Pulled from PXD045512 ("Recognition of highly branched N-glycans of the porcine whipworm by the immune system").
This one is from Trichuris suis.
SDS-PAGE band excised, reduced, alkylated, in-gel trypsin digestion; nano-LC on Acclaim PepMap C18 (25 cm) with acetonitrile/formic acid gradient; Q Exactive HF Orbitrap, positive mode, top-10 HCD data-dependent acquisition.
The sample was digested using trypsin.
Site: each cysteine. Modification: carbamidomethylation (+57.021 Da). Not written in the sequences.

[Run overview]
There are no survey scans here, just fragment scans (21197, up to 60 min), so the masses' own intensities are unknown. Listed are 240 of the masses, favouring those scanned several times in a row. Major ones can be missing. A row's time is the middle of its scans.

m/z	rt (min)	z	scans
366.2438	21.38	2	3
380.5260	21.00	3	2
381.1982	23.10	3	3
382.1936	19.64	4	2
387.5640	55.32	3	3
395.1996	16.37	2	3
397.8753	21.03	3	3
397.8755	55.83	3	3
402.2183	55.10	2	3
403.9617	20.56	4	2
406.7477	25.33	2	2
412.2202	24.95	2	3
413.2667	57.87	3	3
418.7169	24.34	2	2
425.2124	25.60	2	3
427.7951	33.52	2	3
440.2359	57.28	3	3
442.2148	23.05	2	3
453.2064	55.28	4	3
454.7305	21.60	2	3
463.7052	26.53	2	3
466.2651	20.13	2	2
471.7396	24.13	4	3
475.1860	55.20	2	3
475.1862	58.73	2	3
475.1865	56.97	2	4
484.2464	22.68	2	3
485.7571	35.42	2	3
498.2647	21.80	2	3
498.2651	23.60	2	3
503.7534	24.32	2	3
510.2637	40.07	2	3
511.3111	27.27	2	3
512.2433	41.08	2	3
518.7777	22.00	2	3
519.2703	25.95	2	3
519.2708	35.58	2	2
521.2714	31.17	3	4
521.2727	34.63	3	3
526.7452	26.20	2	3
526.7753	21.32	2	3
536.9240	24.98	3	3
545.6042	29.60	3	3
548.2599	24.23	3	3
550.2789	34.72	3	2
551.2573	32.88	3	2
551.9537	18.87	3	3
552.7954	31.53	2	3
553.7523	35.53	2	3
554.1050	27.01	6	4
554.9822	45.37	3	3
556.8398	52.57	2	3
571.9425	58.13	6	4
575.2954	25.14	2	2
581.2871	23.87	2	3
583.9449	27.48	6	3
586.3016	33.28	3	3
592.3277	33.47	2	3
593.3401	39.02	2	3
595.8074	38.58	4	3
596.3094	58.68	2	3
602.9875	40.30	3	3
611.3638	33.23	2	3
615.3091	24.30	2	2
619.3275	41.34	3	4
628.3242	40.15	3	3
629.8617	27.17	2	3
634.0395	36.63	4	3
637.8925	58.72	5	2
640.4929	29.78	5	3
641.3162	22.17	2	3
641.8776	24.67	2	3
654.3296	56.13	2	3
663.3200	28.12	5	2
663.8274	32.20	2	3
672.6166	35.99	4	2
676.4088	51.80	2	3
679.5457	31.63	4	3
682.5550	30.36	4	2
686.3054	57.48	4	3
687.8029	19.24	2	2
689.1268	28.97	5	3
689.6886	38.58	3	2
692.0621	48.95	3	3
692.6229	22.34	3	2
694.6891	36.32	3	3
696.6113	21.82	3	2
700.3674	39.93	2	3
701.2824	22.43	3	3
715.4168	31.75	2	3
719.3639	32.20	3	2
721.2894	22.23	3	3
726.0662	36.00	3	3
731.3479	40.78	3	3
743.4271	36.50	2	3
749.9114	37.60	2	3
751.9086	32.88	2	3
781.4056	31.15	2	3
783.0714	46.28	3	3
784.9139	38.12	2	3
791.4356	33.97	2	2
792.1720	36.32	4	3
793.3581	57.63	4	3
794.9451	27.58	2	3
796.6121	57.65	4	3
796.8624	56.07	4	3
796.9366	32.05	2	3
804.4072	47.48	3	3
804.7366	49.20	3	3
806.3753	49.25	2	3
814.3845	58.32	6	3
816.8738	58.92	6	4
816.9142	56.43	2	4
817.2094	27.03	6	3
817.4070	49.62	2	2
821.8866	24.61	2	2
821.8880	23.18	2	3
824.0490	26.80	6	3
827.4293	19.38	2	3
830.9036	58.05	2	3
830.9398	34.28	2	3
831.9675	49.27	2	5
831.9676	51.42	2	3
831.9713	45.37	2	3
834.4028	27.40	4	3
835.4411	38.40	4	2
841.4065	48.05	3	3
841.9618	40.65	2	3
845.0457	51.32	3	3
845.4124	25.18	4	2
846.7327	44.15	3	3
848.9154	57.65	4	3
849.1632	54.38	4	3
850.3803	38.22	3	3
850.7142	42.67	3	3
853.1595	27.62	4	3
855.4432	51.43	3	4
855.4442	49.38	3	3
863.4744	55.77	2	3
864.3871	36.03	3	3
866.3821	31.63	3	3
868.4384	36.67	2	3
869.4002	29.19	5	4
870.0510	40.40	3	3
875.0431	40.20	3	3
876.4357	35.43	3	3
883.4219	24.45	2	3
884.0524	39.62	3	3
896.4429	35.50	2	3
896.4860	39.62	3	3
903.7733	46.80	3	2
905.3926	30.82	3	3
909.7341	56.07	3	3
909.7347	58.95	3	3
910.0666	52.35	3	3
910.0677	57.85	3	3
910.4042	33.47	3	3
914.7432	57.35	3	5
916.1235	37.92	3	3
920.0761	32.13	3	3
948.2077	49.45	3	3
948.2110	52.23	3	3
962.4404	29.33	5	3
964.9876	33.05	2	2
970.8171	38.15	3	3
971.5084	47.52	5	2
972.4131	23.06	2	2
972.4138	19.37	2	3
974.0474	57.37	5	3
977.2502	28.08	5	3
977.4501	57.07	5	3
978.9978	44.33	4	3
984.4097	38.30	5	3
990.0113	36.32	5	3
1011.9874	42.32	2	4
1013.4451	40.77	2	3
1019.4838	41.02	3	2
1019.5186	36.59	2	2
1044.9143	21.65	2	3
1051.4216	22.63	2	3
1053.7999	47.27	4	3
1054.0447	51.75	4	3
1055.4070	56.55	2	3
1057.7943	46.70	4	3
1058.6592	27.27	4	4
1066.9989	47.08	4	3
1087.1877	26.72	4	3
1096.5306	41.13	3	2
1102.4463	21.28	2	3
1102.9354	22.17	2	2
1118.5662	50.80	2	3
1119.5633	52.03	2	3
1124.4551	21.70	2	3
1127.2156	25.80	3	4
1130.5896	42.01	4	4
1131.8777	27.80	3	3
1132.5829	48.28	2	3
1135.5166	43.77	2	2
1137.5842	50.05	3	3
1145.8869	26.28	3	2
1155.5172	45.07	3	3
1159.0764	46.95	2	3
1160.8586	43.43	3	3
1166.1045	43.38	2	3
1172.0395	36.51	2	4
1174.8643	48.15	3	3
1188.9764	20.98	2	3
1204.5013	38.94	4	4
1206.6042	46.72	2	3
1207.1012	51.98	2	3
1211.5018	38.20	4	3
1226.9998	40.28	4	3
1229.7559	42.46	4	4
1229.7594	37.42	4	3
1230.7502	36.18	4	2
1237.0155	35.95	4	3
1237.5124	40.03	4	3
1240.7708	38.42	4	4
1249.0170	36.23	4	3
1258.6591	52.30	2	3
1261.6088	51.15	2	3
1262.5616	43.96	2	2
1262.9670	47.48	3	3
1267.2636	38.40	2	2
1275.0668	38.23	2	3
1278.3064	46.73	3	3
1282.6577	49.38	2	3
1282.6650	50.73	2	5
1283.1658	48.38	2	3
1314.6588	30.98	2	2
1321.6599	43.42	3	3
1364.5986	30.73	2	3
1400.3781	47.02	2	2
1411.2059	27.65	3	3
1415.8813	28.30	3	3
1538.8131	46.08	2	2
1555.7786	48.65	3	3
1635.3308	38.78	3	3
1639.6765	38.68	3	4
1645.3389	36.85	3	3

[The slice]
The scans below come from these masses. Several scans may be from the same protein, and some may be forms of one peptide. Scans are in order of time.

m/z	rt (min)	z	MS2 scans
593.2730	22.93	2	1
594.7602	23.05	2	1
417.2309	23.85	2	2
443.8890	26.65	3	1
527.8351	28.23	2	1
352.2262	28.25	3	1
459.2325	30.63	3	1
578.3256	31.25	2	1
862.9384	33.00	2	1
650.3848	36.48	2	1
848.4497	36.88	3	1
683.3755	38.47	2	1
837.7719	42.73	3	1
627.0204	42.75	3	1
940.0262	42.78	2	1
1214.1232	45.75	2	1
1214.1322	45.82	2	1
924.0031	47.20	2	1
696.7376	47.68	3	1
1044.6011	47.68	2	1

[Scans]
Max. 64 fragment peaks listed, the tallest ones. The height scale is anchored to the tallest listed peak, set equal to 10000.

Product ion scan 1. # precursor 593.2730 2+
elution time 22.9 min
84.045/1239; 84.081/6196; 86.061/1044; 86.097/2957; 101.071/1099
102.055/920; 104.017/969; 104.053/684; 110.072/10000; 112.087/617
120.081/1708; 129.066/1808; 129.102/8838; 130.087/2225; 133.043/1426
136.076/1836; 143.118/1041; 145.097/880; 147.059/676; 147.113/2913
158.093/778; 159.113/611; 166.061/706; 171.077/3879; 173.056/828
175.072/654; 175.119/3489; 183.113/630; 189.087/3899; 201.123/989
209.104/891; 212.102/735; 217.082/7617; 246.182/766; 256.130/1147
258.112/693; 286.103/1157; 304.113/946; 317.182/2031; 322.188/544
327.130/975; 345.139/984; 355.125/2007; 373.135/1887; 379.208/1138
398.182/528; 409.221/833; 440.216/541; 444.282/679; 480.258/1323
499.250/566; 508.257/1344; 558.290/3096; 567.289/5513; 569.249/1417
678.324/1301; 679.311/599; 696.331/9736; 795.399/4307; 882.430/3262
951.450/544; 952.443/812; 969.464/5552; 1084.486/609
Ranking:
1) TDSSVESTGFR (confident, 99%)
Peaks accounted for:
- imm. E-H2O, 84.045
- imm. E, 102.055
- imm. R-NH3, 112.087
- imm. F, 120.081
- y1-NH3, 158.093
- int. SS, 175.072
- y1, 175.119
- a2, 189.087
- b2, 217.082
- b3-H2O, 286.103
- b3, 304.113
- y2, 322.188
- b4-H2O, 373.135
- y3, 379.208
- y4, 480.258
- y5, 567.289
- y6-H2O, 678.324
- y6-NH3, 679.311
- y6, 696.331
- y7, 795.399
- y8, 882.430
- y9-H2O, 951.450
- y9-NH3, 952.443
- y9, 969.464
- y10, 1084.486

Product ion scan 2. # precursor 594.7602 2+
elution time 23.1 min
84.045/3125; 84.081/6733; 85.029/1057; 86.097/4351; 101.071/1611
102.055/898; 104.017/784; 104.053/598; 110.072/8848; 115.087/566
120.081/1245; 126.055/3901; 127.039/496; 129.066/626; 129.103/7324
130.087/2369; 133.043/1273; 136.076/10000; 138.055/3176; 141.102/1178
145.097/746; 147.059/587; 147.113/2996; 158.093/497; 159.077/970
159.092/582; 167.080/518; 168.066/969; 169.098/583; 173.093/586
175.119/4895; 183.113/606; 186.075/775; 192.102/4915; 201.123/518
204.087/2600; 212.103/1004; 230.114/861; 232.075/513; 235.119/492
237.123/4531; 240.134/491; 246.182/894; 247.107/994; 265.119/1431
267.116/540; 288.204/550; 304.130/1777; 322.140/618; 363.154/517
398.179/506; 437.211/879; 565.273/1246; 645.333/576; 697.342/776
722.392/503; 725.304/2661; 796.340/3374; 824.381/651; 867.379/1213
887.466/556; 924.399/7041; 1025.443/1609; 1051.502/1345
Ranking:
1) YTGAACQFDR (confident, 99%)
Peaks accounted for:
- imm. Q-NH3, 84.045
- imm. Q, 101.071
- imm. F, 120.081
- imm. C(cam), 133.043
- imm. Y, 136.076
- y1-NH3, 158.093
- y1, 175.119
- int. TGA-H2O, 212.103
- int. TGA, 230.114
- a2, 237.123
- b2-H2O, 247.107
- b2, 265.119
- b3-H2O, 304.130
- b3, 322.140
- y5++, 363.154
- y3, 437.211
- y4, 565.273
- y5, 725.304
- y6, 796.340
- y7, 867.379
- y8, 924.399
- y9, 1025.443

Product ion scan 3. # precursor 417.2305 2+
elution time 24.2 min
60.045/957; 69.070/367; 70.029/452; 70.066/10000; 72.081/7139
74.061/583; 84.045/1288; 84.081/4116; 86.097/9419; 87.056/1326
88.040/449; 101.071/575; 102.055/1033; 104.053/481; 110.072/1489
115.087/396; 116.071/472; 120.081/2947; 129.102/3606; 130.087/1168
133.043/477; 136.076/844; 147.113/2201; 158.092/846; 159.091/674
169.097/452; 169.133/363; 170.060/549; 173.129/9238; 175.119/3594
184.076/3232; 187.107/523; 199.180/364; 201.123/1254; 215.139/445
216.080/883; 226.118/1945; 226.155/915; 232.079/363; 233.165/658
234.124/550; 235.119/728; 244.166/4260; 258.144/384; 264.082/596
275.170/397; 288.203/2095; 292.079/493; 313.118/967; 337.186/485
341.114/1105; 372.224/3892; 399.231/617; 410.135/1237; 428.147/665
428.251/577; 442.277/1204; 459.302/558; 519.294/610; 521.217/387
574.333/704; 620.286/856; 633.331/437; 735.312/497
Ranking:
1) SLNFPQK (confident, 99%)
Peaks accounted for:
- a1, 60.045
- imm. P, 70.066
- imm. Q-NH3, 84.045
- imm. K-NH3, 84.081
- imm. L/I, 86.097
- imm. N, 87.056
- imm. Q, 101.071
- imm. F, 120.081
- y1-H2O, 129.102
- y1-NH3, 130.087
- y1, 147.113
- a2, 173.129
- b2, 201.123
- int. PQ, 226.118
- y2-NH3, 258.144
- y2, 275.170
- y3, 372.224
- y4, 519.294
- y5, 633.331

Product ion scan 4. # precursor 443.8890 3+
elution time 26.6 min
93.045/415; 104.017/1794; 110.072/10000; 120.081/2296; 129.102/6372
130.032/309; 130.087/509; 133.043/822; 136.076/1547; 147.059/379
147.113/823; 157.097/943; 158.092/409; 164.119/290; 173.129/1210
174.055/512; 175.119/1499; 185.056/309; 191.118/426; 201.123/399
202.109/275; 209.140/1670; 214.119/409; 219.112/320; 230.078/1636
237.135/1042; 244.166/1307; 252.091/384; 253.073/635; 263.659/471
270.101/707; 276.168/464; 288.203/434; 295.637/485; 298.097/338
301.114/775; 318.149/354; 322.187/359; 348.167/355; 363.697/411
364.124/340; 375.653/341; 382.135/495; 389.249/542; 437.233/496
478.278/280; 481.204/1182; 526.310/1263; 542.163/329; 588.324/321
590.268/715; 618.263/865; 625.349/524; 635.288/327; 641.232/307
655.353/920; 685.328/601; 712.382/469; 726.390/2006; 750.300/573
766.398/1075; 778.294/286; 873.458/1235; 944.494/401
Ranking:
1) GVDNAFAEHLTR (confident, 99%)
Peaks accounted for:
- imm. H, 110.072
- imm. F, 120.081
- a2, 129.102
- b2, 157.097
- y1-NH3, 158.092
- y1, 175.119
- int. AF-CO, 191.118
- int. AF, 219.112
- int. DN, 230.078
- y4++, 263.659
- y2, 276.168
- int. DNA, 301.114
- y6++, 363.697
- y3, 389.249
- y7++, 437.233
- y4, 526.310
- y5, 655.353
- y6, 726.390
- y7, 873.458
- y8, 944.494

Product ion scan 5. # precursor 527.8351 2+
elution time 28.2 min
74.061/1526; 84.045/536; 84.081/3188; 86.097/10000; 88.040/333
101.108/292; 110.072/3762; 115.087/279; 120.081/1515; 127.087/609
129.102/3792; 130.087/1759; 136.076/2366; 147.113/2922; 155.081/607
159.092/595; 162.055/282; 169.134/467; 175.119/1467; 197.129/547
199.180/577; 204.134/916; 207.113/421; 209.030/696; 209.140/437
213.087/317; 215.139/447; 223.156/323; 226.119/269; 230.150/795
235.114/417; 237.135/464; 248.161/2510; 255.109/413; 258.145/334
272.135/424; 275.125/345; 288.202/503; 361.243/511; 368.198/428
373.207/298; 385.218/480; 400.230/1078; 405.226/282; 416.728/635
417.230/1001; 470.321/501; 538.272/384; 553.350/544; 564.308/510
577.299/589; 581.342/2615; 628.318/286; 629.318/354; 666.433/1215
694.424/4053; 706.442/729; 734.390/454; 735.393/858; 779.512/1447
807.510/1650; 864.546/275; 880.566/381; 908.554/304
Ranking:
1) DRLPVILTK (confident, 99%)
Peaks accounted for:
- imm. T, 74.061
- imm. K-NH3, 84.081
- imm. L/I, 86.097
- a1, 88.040
- imm. K, 101.108
- y1-H2O, 129.102
- y1-NH3, 130.087
- y1, 147.113
- int. PV-CO, 169.134
- int. PV, 197.129
- int. LT, 215.139
- y2-H2O, 230.150
- y2, 248.161
- b2-NH3, 255.109
- b2, 272.135
- y3, 361.243
- b3, 385.218
- y8++, 470.321
- a5, 553.350
- b5-NH3, 564.308
- b5, 581.342
- a6, 666.433
- b6, 694.424
- a7, 779.512
- b7, 807.510
- a8, 880.566
- b8, 908.554

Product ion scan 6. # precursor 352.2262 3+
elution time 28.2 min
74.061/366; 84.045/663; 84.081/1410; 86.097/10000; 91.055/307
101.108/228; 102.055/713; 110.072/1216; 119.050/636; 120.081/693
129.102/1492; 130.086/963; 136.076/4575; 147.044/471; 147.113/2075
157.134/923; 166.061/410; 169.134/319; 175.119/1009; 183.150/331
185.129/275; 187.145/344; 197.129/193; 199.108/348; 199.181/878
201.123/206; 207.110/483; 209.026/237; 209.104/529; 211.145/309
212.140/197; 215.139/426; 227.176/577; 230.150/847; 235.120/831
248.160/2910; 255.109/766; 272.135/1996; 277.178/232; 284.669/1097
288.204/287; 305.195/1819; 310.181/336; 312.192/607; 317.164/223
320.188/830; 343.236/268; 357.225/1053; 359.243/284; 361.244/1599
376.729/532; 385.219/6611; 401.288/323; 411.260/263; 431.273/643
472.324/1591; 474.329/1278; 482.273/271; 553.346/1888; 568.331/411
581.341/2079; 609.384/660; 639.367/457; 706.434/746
The same neutral mass as scan 5, in a different charge state and at about the same time. Recurring here: scan 5's b2, b3, b5, y1, y2 and y3.
Ranking:
1) DRLPVILTK (confident, 99%)
Peaks accounted for:
- y1++, 74.061
- imm. K-NH3, 84.081
- imm. L/I, 86.097
- imm. K, 101.108
- y1-H2O, 129.102
- y1-NH3, 130.086
- y1, 147.113
- int. PV-CO, 169.134
- int. LP-CO, 183.150
- int. LT-CO, 187.145
- int. PV, 197.129
- int. IL-CO, 199.181
- int. LP, 211.145
- int. LT, 215.139
- int. IL, 227.176
- y2-H2O, 230.150
- y2, 248.160
- b2-NH3, 255.109
- b2, 272.135
- y3-H2O, 343.236
- a3, 357.225
- y3, 361.244
- b3, 385.219
- y4, 474.329
- b4, 482.273
- a5, 553.346
- b5, 581.341

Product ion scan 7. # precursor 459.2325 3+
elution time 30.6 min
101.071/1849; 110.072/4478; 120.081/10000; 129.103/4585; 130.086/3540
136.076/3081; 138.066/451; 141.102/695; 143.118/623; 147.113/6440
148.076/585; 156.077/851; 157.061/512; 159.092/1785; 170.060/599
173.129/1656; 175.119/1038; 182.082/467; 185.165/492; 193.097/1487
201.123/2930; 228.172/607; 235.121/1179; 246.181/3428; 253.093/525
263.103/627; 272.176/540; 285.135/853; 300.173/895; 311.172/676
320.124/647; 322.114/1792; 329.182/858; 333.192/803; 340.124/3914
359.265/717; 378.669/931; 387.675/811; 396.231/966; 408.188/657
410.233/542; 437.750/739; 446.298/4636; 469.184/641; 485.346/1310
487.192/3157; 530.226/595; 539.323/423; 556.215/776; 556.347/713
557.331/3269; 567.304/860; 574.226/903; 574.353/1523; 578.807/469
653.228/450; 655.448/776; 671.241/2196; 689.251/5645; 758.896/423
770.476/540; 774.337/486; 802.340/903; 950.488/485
Ranking:
1) SDHFSDLQSLVK (confident, 99%)
Peaks accounted for:
- imm. Q, 101.071
- imm. H, 110.072
- imm. F, 120.081
- y1-H2O, 129.103
- y1-NH3, 130.086
- y1, 147.113
- int. SL-CO, 173.129
- int. SL, 201.123
- y2-H2O, 228.172
- y2, 246.181
- int. DH, 253.093
- int. HF, 285.135
- int. LQS-H2O, 311.172
- b3-H2O, 322.114
- int. LQS, 329.182
- b3, 340.124
- y3, 359.265
- y4, 446.298
- b4-H2O, 469.184
- b4, 487.192
- b5-H2O, 556.215
- y5-H2O, 556.347
- y5-NH3, 557.331
- b5, 574.226
- y5, 574.353
- y10-NH3++, 578.807
- b6-H2O, 671.241
- b6, 689.251
- a7, 774.337
- b7, 802.340

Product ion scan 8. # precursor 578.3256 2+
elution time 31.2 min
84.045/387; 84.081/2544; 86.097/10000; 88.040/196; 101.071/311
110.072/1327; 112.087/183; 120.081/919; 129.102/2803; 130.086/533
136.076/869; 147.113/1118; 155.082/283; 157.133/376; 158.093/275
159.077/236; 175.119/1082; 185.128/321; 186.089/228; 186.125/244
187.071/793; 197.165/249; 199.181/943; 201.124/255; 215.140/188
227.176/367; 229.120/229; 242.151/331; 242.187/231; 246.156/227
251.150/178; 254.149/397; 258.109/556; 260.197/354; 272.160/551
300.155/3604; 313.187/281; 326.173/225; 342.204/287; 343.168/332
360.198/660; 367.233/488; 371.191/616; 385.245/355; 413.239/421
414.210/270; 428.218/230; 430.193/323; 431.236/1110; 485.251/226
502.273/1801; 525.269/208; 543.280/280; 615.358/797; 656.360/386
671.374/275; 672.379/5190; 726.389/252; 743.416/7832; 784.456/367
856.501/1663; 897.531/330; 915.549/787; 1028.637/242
Ranking:
1) ADLIAGLAAGQR (confident, 99%)
Peaks accounted for:
- imm. Q-NH3, 84.045
- imm. L/I, 86.097
- imm. D, 88.040
- imm. Q, 101.071
- imm. R-NH3, 112.087
- int. IA-CO, 157.133
- y1-NH3, 158.093
- a2, 159.077
- y1, 175.119
- int. IA, 185.128
- int. GQ, 186.089
- b2, 187.071
- int. LI-CO, 199.181
- int. DL-CO, 201.124
- int. LI, 227.176
- int. DL, 229.120
- int. IAG, 242.151
- a3, 272.160
- b3, 300.155
- int. AGLA, 313.187
- int. DLI, 342.204
- y3, 360.198
- a4, 385.245
- b4, 413.239
- y4-NH3, 414.210
- y4, 431.236
- y5-NH3, 485.251
- y5, 502.273
- y6, 615.358
- y7, 672.379
- y8-NH3, 726.389
- y8, 743.416
- y9, 856.501
Apparently also in the isolation window: KLSLNDIIIK (2+, m/z 578.87): y1 147.113, b2 242.187, y2 260.197, b6 671.374, b7 784.456, y8 915.549, y9 1028.637

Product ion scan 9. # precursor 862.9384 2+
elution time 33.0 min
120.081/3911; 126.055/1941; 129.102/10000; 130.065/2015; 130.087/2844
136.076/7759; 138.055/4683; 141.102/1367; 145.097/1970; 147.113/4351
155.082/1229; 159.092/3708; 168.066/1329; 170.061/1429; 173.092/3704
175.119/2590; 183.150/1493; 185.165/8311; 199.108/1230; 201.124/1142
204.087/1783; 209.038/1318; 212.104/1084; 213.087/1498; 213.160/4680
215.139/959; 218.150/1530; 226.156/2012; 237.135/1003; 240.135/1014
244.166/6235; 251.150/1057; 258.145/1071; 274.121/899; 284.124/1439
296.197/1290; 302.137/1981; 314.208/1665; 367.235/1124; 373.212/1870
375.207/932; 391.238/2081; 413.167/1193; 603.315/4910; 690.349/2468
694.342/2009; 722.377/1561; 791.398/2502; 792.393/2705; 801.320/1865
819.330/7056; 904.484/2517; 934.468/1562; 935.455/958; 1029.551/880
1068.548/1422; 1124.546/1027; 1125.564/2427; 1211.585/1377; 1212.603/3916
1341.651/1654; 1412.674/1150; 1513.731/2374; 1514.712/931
Ranking:
1) VITAESGYLTSPDFPK (confident, 99%)
Peaks accounted for:
- imm. F, 120.081
- y1-H2O, 129.102
- y1-NH3, 130.087
- imm. Y, 136.076
- y1, 147.113
- a2, 185.165
- b2, 213.160
- y2-H2O, 226.156
- y2, 244.166
- int. TAE-H2O, 284.124
- b3-H2O, 296.197
- int. TAE, 302.137
- b3, 314.208
- b4-H2O, 367.235
- y3, 391.238
- y5, 603.315
- y6, 690.349
- y7, 791.398
- y8, 904.484
- y11, 1211.585

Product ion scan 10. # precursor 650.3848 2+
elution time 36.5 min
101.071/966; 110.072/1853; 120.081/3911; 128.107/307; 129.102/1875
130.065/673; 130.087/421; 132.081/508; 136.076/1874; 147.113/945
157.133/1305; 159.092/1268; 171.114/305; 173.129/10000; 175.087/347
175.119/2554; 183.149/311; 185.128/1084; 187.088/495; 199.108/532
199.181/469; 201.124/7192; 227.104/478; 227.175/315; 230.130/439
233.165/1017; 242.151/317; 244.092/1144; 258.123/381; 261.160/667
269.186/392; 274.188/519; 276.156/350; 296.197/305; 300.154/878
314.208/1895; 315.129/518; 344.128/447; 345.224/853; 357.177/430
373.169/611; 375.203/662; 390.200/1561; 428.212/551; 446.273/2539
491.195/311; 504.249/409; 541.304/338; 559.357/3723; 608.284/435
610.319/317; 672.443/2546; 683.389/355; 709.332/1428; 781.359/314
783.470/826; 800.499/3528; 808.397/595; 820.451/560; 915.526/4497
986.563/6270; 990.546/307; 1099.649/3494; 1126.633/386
Ranking:
1) SILADQLLTAVR (confident, 99%)
Peaks accounted for:
- imm. Q, 101.071
- int. LA-CO, 157.133
- int. AV, 171.114
- a2, 173.129
- y1, 175.119
- int. LA, 185.128
- int. IL-CO, 199.181
- b2, 201.124
- int. IL, 227.175
- int. QL, 242.151
- int. DQ, 244.092
- y2, 274.188
- b3-H2O, 296.197
- int. LAD, 300.154
- b3, 314.208
- int. ADQ, 315.129
- y3, 345.224
- int. DQL, 357.177
- int. LADQ, 428.212
- y4, 446.273
- y5, 559.357
- b6-H2O, 610.319
- y6, 672.443
- y7-NH3, 783.470
- y7, 800.499
- y8, 915.526
- y9, 986.563
- y10, 1099.649

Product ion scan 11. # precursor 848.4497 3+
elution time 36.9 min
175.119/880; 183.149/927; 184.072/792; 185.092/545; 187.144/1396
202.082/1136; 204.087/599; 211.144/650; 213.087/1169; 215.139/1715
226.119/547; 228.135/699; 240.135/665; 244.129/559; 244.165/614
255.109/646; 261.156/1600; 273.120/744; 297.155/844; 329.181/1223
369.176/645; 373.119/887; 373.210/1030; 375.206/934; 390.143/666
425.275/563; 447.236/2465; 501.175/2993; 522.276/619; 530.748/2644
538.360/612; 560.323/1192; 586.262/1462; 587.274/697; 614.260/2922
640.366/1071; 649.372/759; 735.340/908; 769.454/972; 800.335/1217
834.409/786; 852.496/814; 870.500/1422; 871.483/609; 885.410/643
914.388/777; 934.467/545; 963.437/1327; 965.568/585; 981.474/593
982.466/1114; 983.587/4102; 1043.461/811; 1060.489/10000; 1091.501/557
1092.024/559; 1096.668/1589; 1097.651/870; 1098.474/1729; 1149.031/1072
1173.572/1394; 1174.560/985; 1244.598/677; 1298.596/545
Ranking:
1) LTTDKPLTLINSALPDCQIWNK selected as M+2 (probable, 95%)
Peaks accounted for:
- int. PL-CO, 183.149
- int. NS-H2O, 184.072
- int. PD-CO, 185.092
- a2, 187.144
- int. NS, 202.082
- int. PL, 211.144
- int. PD, 213.087
- b2, 215.139
- int. IN, 228.135
- y2-NH3, 244.129
- int. NSA-H2O, 255.109
- y2, 261.156
- int. NSA, 273.120
- int. PDC, 373.119
- int. PLTL, 425.275
- y3, 447.236
- int. PDCQ, 501.175
- y8++, 530.748
- int. PLTLI, 538.360
- y4, 560.323
- int. PDCQI, 614.260
- b12-H2O++, 640.366
- b12++, 649.372
- b7, 769.454
- int. PDCQIW, 800.335
- b8, 870.500
- y7, 963.437
- b9-H2O, 965.568
- b9, 983.587
- y8-NH3, 1043.461
- y8, 1060.489
- b10, 1096.668
- y9, 1173.572
- y10, 1244.598

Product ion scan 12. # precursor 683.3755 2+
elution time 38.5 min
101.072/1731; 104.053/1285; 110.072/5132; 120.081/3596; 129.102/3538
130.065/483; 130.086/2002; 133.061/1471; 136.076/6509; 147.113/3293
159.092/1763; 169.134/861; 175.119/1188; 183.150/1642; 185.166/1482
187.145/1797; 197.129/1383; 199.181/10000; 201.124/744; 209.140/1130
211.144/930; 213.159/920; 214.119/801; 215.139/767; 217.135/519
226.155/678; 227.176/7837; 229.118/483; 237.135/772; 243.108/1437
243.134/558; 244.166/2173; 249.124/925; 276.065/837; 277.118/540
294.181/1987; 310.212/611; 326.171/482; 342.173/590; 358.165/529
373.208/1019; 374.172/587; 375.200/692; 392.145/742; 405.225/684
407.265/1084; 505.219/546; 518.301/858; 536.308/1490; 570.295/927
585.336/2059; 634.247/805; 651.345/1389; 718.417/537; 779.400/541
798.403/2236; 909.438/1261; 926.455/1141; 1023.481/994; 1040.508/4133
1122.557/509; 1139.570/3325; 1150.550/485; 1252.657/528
Ranking:
1) ILVNQFDELFK (confident, 99%)
Peaks accounted for:
- imm. Q, 101.072
- imm. F, 120.081
- y1-H2O, 129.102
- y1-NH3, 130.086
- y1, 147.113
- int. LV-CO, 185.166
- a2, 199.181
- int. LV, 213.159
- int. VN, 214.119
- int. EL-CO, 215.139
- b2, 227.176
- int. NQ, 243.108
- int. EL, 243.134
- y2, 294.181
- y5++, 326.171
- int. FDE, 392.145
- y3, 407.265
- y4-H2O, 518.301
- y4, 536.308
- y9++, 570.295
- y6, 798.403
- y7-NH3, 909.438
- y7, 926.455
- y8-NH3, 1023.481
- y8, 1040.508
- y9-NH3, 1122.557
- y9, 1139.570
- y10, 1252.657

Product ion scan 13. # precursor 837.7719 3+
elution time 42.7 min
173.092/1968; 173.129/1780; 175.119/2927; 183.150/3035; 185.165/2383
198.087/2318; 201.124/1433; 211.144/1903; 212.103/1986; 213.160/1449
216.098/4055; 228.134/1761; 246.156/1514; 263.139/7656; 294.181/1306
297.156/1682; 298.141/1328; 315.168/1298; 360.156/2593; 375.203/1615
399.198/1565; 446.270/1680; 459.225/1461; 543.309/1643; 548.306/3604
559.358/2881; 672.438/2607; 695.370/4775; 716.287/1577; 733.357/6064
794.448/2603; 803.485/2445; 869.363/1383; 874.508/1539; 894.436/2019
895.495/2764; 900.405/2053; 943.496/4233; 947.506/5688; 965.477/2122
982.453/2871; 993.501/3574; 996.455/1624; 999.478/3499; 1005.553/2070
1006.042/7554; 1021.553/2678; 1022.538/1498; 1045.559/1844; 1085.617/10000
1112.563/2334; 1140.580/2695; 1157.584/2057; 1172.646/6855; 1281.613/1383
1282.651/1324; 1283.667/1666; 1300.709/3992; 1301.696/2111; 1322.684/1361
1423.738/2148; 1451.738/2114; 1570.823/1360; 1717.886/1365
Ranking:
1) ISGDNDNLAVLVQSPNAMIILSAR (probable, 90%)
Peaks accounted for:
- a2, 173.129
- y1, 175.119
- b2, 201.124
- y2, 246.156
- int. VQS-H2O, 297.156
- int. VQS, 315.168
- y4, 446.270
- y10++, 543.309
- y5, 559.358
- y6, 672.438
- b7, 716.287
- y7, 803.485
- y8, 874.508
- b9, 900.405
- b10-NH3, 982.453
- b10, 999.478
- y10, 1085.617
- b11, 1112.563
- y11, 1172.646
- y12-NH3, 1283.667
- y12, 1300.709

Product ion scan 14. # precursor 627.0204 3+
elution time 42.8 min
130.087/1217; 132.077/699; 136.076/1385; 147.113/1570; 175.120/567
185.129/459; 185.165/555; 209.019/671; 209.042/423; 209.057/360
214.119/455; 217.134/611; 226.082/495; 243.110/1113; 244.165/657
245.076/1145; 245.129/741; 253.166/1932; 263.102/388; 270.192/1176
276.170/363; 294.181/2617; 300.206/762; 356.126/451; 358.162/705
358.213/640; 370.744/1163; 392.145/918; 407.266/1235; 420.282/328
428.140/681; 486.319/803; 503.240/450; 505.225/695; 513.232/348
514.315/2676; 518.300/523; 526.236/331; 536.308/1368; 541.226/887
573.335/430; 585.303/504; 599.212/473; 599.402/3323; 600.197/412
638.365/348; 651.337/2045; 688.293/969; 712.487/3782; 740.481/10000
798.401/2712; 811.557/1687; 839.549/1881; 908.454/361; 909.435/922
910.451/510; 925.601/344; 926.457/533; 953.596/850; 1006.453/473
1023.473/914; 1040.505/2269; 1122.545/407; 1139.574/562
Against scan 12, this peptide measures about 513.30 Da heavier. Recurring here: scan 12's y1, y2, y3, y4, y6, y7, y8 and y9. Moved by the same mass: scan 12's b2 to 740.481 (b6 here).
Ranking:
1) LRPFILVNQFDELFK (confident, 99%)
Peaks accounted for:
- y1-NH3, 130.087
- y1, 147.113
- b3-H2O++, 175.120
- int. VN, 214.119
- int. PF-CO, 217.134
- int. NQ, 243.110
- int. DE, 245.076
- int. PF, 245.129
- b2-NH3, 253.166
- int. FD, 263.102
- b2, 270.192
- y2-H2O, 276.170
- y2, 294.181
- int. DEL, 358.162
- int. PFI, 358.213
- b6++, 370.744
- int. FDE, 392.145
- y3, 407.266
- b7++, 420.282
- a4, 486.319
- b4, 514.315
- y4-H2O, 518.300
- y4, 536.308
- y5, 651.337
- a6, 712.487
- b6, 740.481
- y6, 798.401
- a7, 811.557
- b7, 839.549
- y7-H2O, 908.454
- y7-NH3, 909.435
- a8, 925.601
- y7, 926.457
- b8, 953.596
- y8-NH3, 1023.473
- y8, 1040.505
- y9-NH3, 1122.545
- y9, 1139.574

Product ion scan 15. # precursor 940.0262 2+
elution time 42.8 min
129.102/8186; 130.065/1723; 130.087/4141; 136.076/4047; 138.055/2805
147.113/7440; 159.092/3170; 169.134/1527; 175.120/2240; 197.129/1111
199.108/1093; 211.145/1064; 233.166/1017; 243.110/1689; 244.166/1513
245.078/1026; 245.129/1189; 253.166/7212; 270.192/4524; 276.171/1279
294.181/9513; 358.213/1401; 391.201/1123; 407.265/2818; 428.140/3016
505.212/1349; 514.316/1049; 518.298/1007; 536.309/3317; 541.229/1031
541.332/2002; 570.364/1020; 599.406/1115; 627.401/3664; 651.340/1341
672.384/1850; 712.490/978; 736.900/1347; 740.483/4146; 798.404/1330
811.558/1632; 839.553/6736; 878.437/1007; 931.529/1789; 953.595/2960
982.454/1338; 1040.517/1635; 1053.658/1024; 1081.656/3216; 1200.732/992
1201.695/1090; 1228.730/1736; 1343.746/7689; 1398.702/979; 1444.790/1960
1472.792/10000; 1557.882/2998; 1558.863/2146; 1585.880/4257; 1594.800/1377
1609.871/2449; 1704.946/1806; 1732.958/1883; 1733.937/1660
Same neutral mass as scan 14, in a different charge state and at about the same time. Recurring here: scan 14's b8, y1, y2, y3, y4, y5, y6 and y8.
Ranking:
1) LRPFILVNQFDELFK (confident, 99%)
Peaks accounted for:
- y1-H2O, 129.102
- y1-NH3, 130.087
- y1, 147.113
- int. NQ, 243.110
- int. DE, 245.078
- int. PF, 245.129
- b2-NH3, 253.166
- b2, 270.192
- y2-H2O, 276.171
- y2, 294.181
- int. PFI, 358.213
- y3, 407.265
- b4, 514.316
- y4-H2O, 518.298
- y4, 536.309
- b9++, 541.332
- int. PFILV, 570.364
- a5, 599.406
- b5, 627.401
- y5, 651.340
- b11++, 672.384
- a6, 712.490
- b12++, 736.900
- b6, 740.483
- y6, 798.404
- a7, 811.558
- b7, 839.553
- precursor-NH3++, 931.529
- b8, 953.595
- y8, 1040.517
- a9, 1053.658
- b9, 1081.656
- a10, 1200.732
- b10, 1228.730
- b11, 1343.746
- b12, 1472.792
- a13, 1557.882
- b13, 1585.880
- y13, 1609.871
- a14, 1704.946
- b14, 1732.958

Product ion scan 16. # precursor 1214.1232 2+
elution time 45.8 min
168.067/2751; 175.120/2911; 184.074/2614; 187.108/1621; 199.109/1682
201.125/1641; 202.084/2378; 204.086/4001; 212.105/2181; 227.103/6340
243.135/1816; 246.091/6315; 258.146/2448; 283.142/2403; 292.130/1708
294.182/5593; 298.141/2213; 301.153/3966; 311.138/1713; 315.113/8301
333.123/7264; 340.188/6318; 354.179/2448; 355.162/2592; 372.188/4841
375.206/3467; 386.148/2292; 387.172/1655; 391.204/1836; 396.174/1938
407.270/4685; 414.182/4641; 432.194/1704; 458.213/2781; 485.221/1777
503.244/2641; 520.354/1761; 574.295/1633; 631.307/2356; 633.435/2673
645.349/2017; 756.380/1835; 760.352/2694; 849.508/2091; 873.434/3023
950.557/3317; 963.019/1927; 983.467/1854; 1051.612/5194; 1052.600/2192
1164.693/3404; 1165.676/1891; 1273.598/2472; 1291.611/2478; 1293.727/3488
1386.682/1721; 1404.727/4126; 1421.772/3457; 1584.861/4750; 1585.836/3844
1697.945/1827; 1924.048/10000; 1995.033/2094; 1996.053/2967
Ranking:
1) MNSVAPELYQELTTSELIIFK selected as M+1 (likely, 80%)
Peaks accounted for:
- int. NS-H2O, 184.074
- int. SV, 187.108
- int. PE-CO, 199.109
- int. NS, 202.084
- int. PE, 227.103
- int. EL, 243.135
- b2, 246.091
- int. SVA, 258.146
- int. NSV-H2O, 283.142
- int. YQ, 292.130
- y2, 294.182
- int. APE, 298.141
- int. NSV, 301.153
- b3-H2O, 315.113
- b3, 333.123
- int. PEL, 340.188
- int. NSVA, 372.188
- y3, 407.270
- b4-H2O, 414.182
- b4, 432.194
- b5-H2O, 485.221
- y4, 520.354
- int. PELYQ, 631.307
- y5, 633.435
- int. PELYQE, 760.352
- y7, 849.508
- y8, 950.557
- y9, 1051.612
- y10, 1164.693
- y11, 1293.727
- y12, 1421.772
- y13, 1584.861
- y14, 1697.945
- y16, 1924.048
- y17, 1995.033
- y17 isotope, 1996.053

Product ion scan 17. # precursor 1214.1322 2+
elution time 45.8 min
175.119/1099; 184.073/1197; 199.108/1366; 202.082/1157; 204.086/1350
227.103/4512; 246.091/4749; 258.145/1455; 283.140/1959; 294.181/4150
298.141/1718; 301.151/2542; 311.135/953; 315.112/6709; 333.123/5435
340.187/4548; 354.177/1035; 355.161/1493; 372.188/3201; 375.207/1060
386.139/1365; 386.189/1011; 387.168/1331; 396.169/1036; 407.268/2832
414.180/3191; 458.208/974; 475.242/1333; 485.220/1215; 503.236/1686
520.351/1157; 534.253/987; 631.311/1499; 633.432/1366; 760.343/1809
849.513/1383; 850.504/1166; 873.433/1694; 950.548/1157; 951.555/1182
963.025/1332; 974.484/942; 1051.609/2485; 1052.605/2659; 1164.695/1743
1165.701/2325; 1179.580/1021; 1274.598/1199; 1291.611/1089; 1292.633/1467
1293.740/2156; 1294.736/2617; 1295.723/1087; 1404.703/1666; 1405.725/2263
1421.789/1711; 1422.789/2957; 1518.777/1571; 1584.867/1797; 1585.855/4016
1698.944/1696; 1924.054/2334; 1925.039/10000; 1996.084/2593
Ranking:
1) MNSVAPELYQ(deam)ELTTSELIIFK (probable, 85%)
Peaks accounted for:
- int. NS-H2O, 184.073
- int. PE-CO, 199.108
- int. NS, 202.082
- int. PE, 227.103
- b2, 246.091
- int. SVA, 258.145
- int. NSV-H2O, 283.140
- y2, 294.181
- int. APE, 298.141
- int. NSV, 301.151
- b3-H2O, 315.112
- b3, 333.123
- int. PEL, 340.187
- int. NSVA, 372.188
- y3, 407.268
- b4-H2O, 414.180
- b5-H2O, 485.220
- b5, 503.236
- y4, 520.351
- y5, 633.432
- y7, 849.513
- y8, 950.548
- y8 isotope, 951.555
- y16++, 963.025
- y9, 1051.609
- y9 isotope, 1052.605
- y10, 1164.695
- y10 isotope, 1165.701
- y11, 1293.740
- y11 isotope, 1294.736
- y12-NH3, 1405.725
- y12, 1422.789
- y13, 1585.855
- y14, 1698.944
- y16, 1925.039
- y17, 1996.084

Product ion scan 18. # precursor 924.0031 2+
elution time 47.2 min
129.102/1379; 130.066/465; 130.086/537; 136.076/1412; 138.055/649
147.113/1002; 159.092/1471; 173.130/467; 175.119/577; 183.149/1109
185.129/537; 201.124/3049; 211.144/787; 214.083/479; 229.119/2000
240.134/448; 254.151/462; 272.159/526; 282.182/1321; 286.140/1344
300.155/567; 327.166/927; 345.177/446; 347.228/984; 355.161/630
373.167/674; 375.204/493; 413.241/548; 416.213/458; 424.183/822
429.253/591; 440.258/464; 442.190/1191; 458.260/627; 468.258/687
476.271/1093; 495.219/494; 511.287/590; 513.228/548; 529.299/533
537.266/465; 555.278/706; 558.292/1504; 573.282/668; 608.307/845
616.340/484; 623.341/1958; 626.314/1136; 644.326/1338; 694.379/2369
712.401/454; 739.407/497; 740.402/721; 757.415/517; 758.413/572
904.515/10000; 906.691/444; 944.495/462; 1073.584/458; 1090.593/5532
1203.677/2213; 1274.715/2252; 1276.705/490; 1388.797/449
Ranking:
1) DLGSSLALWPIAFESLK (confident, 99%)
Peaks accounted for:
- y1-H2O, 129.102
- y1-NH3, 130.086
- y1, 147.113
- imm. W, 159.092
- int. PI-CO, 183.149
- int. LA, 185.129
- a2, 201.124
- int. PI, 211.144
- b2, 229.119
- int. SLA-H2O, 254.151
- int. SLA, 272.159
- int. PIA, 282.182
- b3, 286.140
- int. LGSS, 345.177
- y3, 347.228
- b4-H2O, 355.161
- int. PIAF, 429.253
- b5-H2O, 442.190
- y4-H2O, 458.260
- int. ALWP, 468.258
- y4, 476.271
- b6-H2O, 555.278
- int. PIAFE, 558.292
- b6, 573.282
- y5, 623.341
- b7-H2O, 626.314
- b7, 644.326
- y6, 694.379
- b8, 757.415
- y8, 904.515
- y9, 1090.593
- y10, 1203.677
- y11, 1274.715

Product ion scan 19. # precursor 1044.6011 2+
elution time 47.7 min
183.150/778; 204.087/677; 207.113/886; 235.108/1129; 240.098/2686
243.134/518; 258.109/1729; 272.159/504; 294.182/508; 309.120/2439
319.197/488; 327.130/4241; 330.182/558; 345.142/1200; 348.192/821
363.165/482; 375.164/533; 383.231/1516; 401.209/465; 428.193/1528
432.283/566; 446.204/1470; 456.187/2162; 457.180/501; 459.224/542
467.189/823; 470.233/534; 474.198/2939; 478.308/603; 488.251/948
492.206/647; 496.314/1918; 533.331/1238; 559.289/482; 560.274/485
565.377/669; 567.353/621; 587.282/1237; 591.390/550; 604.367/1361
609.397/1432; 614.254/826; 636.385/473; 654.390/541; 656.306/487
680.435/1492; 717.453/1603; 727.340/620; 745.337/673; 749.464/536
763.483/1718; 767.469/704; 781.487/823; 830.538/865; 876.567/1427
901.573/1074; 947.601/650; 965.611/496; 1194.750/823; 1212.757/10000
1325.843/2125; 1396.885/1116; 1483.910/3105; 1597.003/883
Ranking:
1) EQSFISALPTIAILATLATK (confident, 99%)
Peaks accounted for:
- int. SF-CO, 207.113
- int. SF, 235.108
- b2-H2O, 240.098
- b2, 258.109
- int. ISA, 272.159
- y3, 319.197
- b3-H2O, 327.130
- int. SFI-H2O, 330.182
- b3, 345.142
- int. SFI, 348.192
- int. QSF, 363.165
- int. ALPT, 383.231
- y4, 432.283
- b4-H2O, 474.198
- b4, 492.206
- int. PTIAI, 496.314
- y5, 533.331
- b5-H2O, 587.282
- y6, 604.367
- int. PTIAIL, 609.397
- y7, 717.453
- y8, 830.538
- y9, 901.573
- y12-H2O, 1194.750
- y12, 1212.757
- y13, 1325.843
- y14, 1396.885
- y15, 1483.910
- y16, 1597.003

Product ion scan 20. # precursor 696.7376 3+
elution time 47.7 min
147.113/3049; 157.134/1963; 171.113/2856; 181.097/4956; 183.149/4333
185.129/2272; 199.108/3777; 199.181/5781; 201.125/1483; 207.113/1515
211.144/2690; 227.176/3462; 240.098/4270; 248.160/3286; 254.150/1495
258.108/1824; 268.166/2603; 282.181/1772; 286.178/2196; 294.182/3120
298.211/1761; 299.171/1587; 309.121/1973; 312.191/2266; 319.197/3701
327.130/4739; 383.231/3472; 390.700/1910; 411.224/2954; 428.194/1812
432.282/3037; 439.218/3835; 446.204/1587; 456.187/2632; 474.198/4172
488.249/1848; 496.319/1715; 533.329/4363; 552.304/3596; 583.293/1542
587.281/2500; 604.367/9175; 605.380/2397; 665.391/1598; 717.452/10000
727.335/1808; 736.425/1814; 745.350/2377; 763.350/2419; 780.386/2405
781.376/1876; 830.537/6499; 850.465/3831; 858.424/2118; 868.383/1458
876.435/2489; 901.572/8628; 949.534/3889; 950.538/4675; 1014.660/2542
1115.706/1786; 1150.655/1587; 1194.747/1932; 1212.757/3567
Same neutral mass as scan 19, in a different charge state and at about the same time. The peaks in common include that scan's y3, y4, y5, y6, y7, y8, y9 and y12.
Ranking:
1) EQSFISALPTIAILATLATK (confident, 99%)
Peaks accounted for:
- y1, 147.113
- int. AL-CO, 157.134
- int. PT-CO, 171.113
- int. PT-H2O, 181.097
- int. LP-CO, 183.149
- int. AL, 185.129
- int. PT, 199.108
- int. IL-CO, 199.181
- int. IS, 201.125
- int. LP, 211.144
- int. IL, 227.176
- b2-H2O, 240.098
- y2, 248.160
- b2, 258.108
- int. TIA-H2O, 268.166
- int. ALP, 282.181
- int. TIA, 286.178
- int. LPT-H2O, 294.182
- int. IAI, 298.211
- int. LPT, 312.191
- y3, 319.197
- b3-H2O, 327.130
- int. ALPT, 383.231
- y4, 432.282
- b4-H2O, 474.198
- y5, 533.329
- b5-H2O, 587.281
- y6, 604.367
- y7, 717.452
- b7-H2O, 745.350
- y8, 830.537
- y9, 901.572
- y10, 1014.660
- y11, 1115.706
- y12-H2O, 1194.747
- y12, 1212.757

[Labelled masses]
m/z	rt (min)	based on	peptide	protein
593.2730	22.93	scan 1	TDSSVESTGFR	EGF-like domain protein (A0A085NJ03)
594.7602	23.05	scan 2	YTGAACQFDR	EGF-like domain protein (A0A085NJ03)
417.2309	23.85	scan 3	SLNFPQK	EGF-like domain protein (A0A085NJ03)
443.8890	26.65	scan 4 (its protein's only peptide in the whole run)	GVDNAFAEHLTR	RH2 domain-containing protein (A0A085NJM3) (rests on one peptide)
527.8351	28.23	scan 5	DRLPVILTK	Damage-control phosphatase ARMT1 (A0A085MPA1)
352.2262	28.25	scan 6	DRLPVILTK	Damage-control phosphatase ARMT1 (A0A085MPA1)
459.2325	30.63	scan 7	SDHFSDLQSLVK	Damage-control phosphatase ARMT1 (A0A085MPA1)
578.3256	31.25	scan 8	ADLIAGLAAGQR	Damage-control phosphatase ARMT1 (A0A085MPA1)
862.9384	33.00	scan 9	VITAESGYLTSPDFPK	EGF-like domain protein (A0A085NJ03)
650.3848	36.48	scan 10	SILADQLLTAVR	Chondroitin proteoglycan 4 domain-containing protein (A0A085ME58)
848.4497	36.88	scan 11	LTTDKPLTLINSALPDCQIWNK selected as M+2	Damage-control phosphatase ARMT1 (A0A085MPA1)
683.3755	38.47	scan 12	ILVNQFDELFK	Damage-control phosphatase ARMT1 (A0A085MPA1)
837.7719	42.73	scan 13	ISGDNDNLAVLVQSPNAMIILSAR	EGF-like domain protein (A0A085NJ03)
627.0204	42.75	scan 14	LRPFILVNQFDELFK	Damage-control phosphatase ARMT1 (A0A085MPA1)
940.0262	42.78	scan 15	LRPFILVNQFDELFK	Damage-control phosphatase ARMT1 (A0A085MPA1)
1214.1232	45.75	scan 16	MNSVAPELYQELTTSELIIFK selected as M+1 (uncertain)	Damage-control phosphatase ARMT1 (A0A085MPA1), if the peptide is right
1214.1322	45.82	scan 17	MNSVAPELYQ(deam)ELTTSELIIFK	Damage-control phosphatase ARMT1 (A0A085MPA1)
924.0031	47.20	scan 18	DLGSSLALWPIAFESLK	Chondroitin proteoglycan 4 domain-containing protein (A0A085ME58)
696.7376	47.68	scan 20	EQSFISALPTIAILATLATK	Damage-control phosphatase ARMT1 (A0A085MPA1)
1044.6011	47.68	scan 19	EQSFISALPTIAILATLATK	Damage-control phosphatase ARMT1 (A0A085MPA1)

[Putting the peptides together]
- Scans 1, 2, 3, 9 and 13: 5 peptides of EGF-like domain protein (M514_18321, A0A085NJ03). These scans cover residues 172-195, 1415-1430, 1510-1520, 1594-1603 and 1655-1661 of its 3528 residues.
- Scans 5, 6, 7, 8, 11, 12, 14, 15, 17, 19 and 20: 8 peptides of Damage-control phosphatase ARMT1 (M513_00210, A0A085MPA1). These scans cover residues 489-497, 535-556, 608-627, 670-696, 810-830 and 870-881 of its 906 residues. Scan 16 may belong here too.
- Scans 10 and 18: 2 peptides of Chondroitin proteoglycan 4 domain-containing protein (M513_03556, A0A085ME58). These scans cover residues 47-58 and 145-161 of its 306 residues.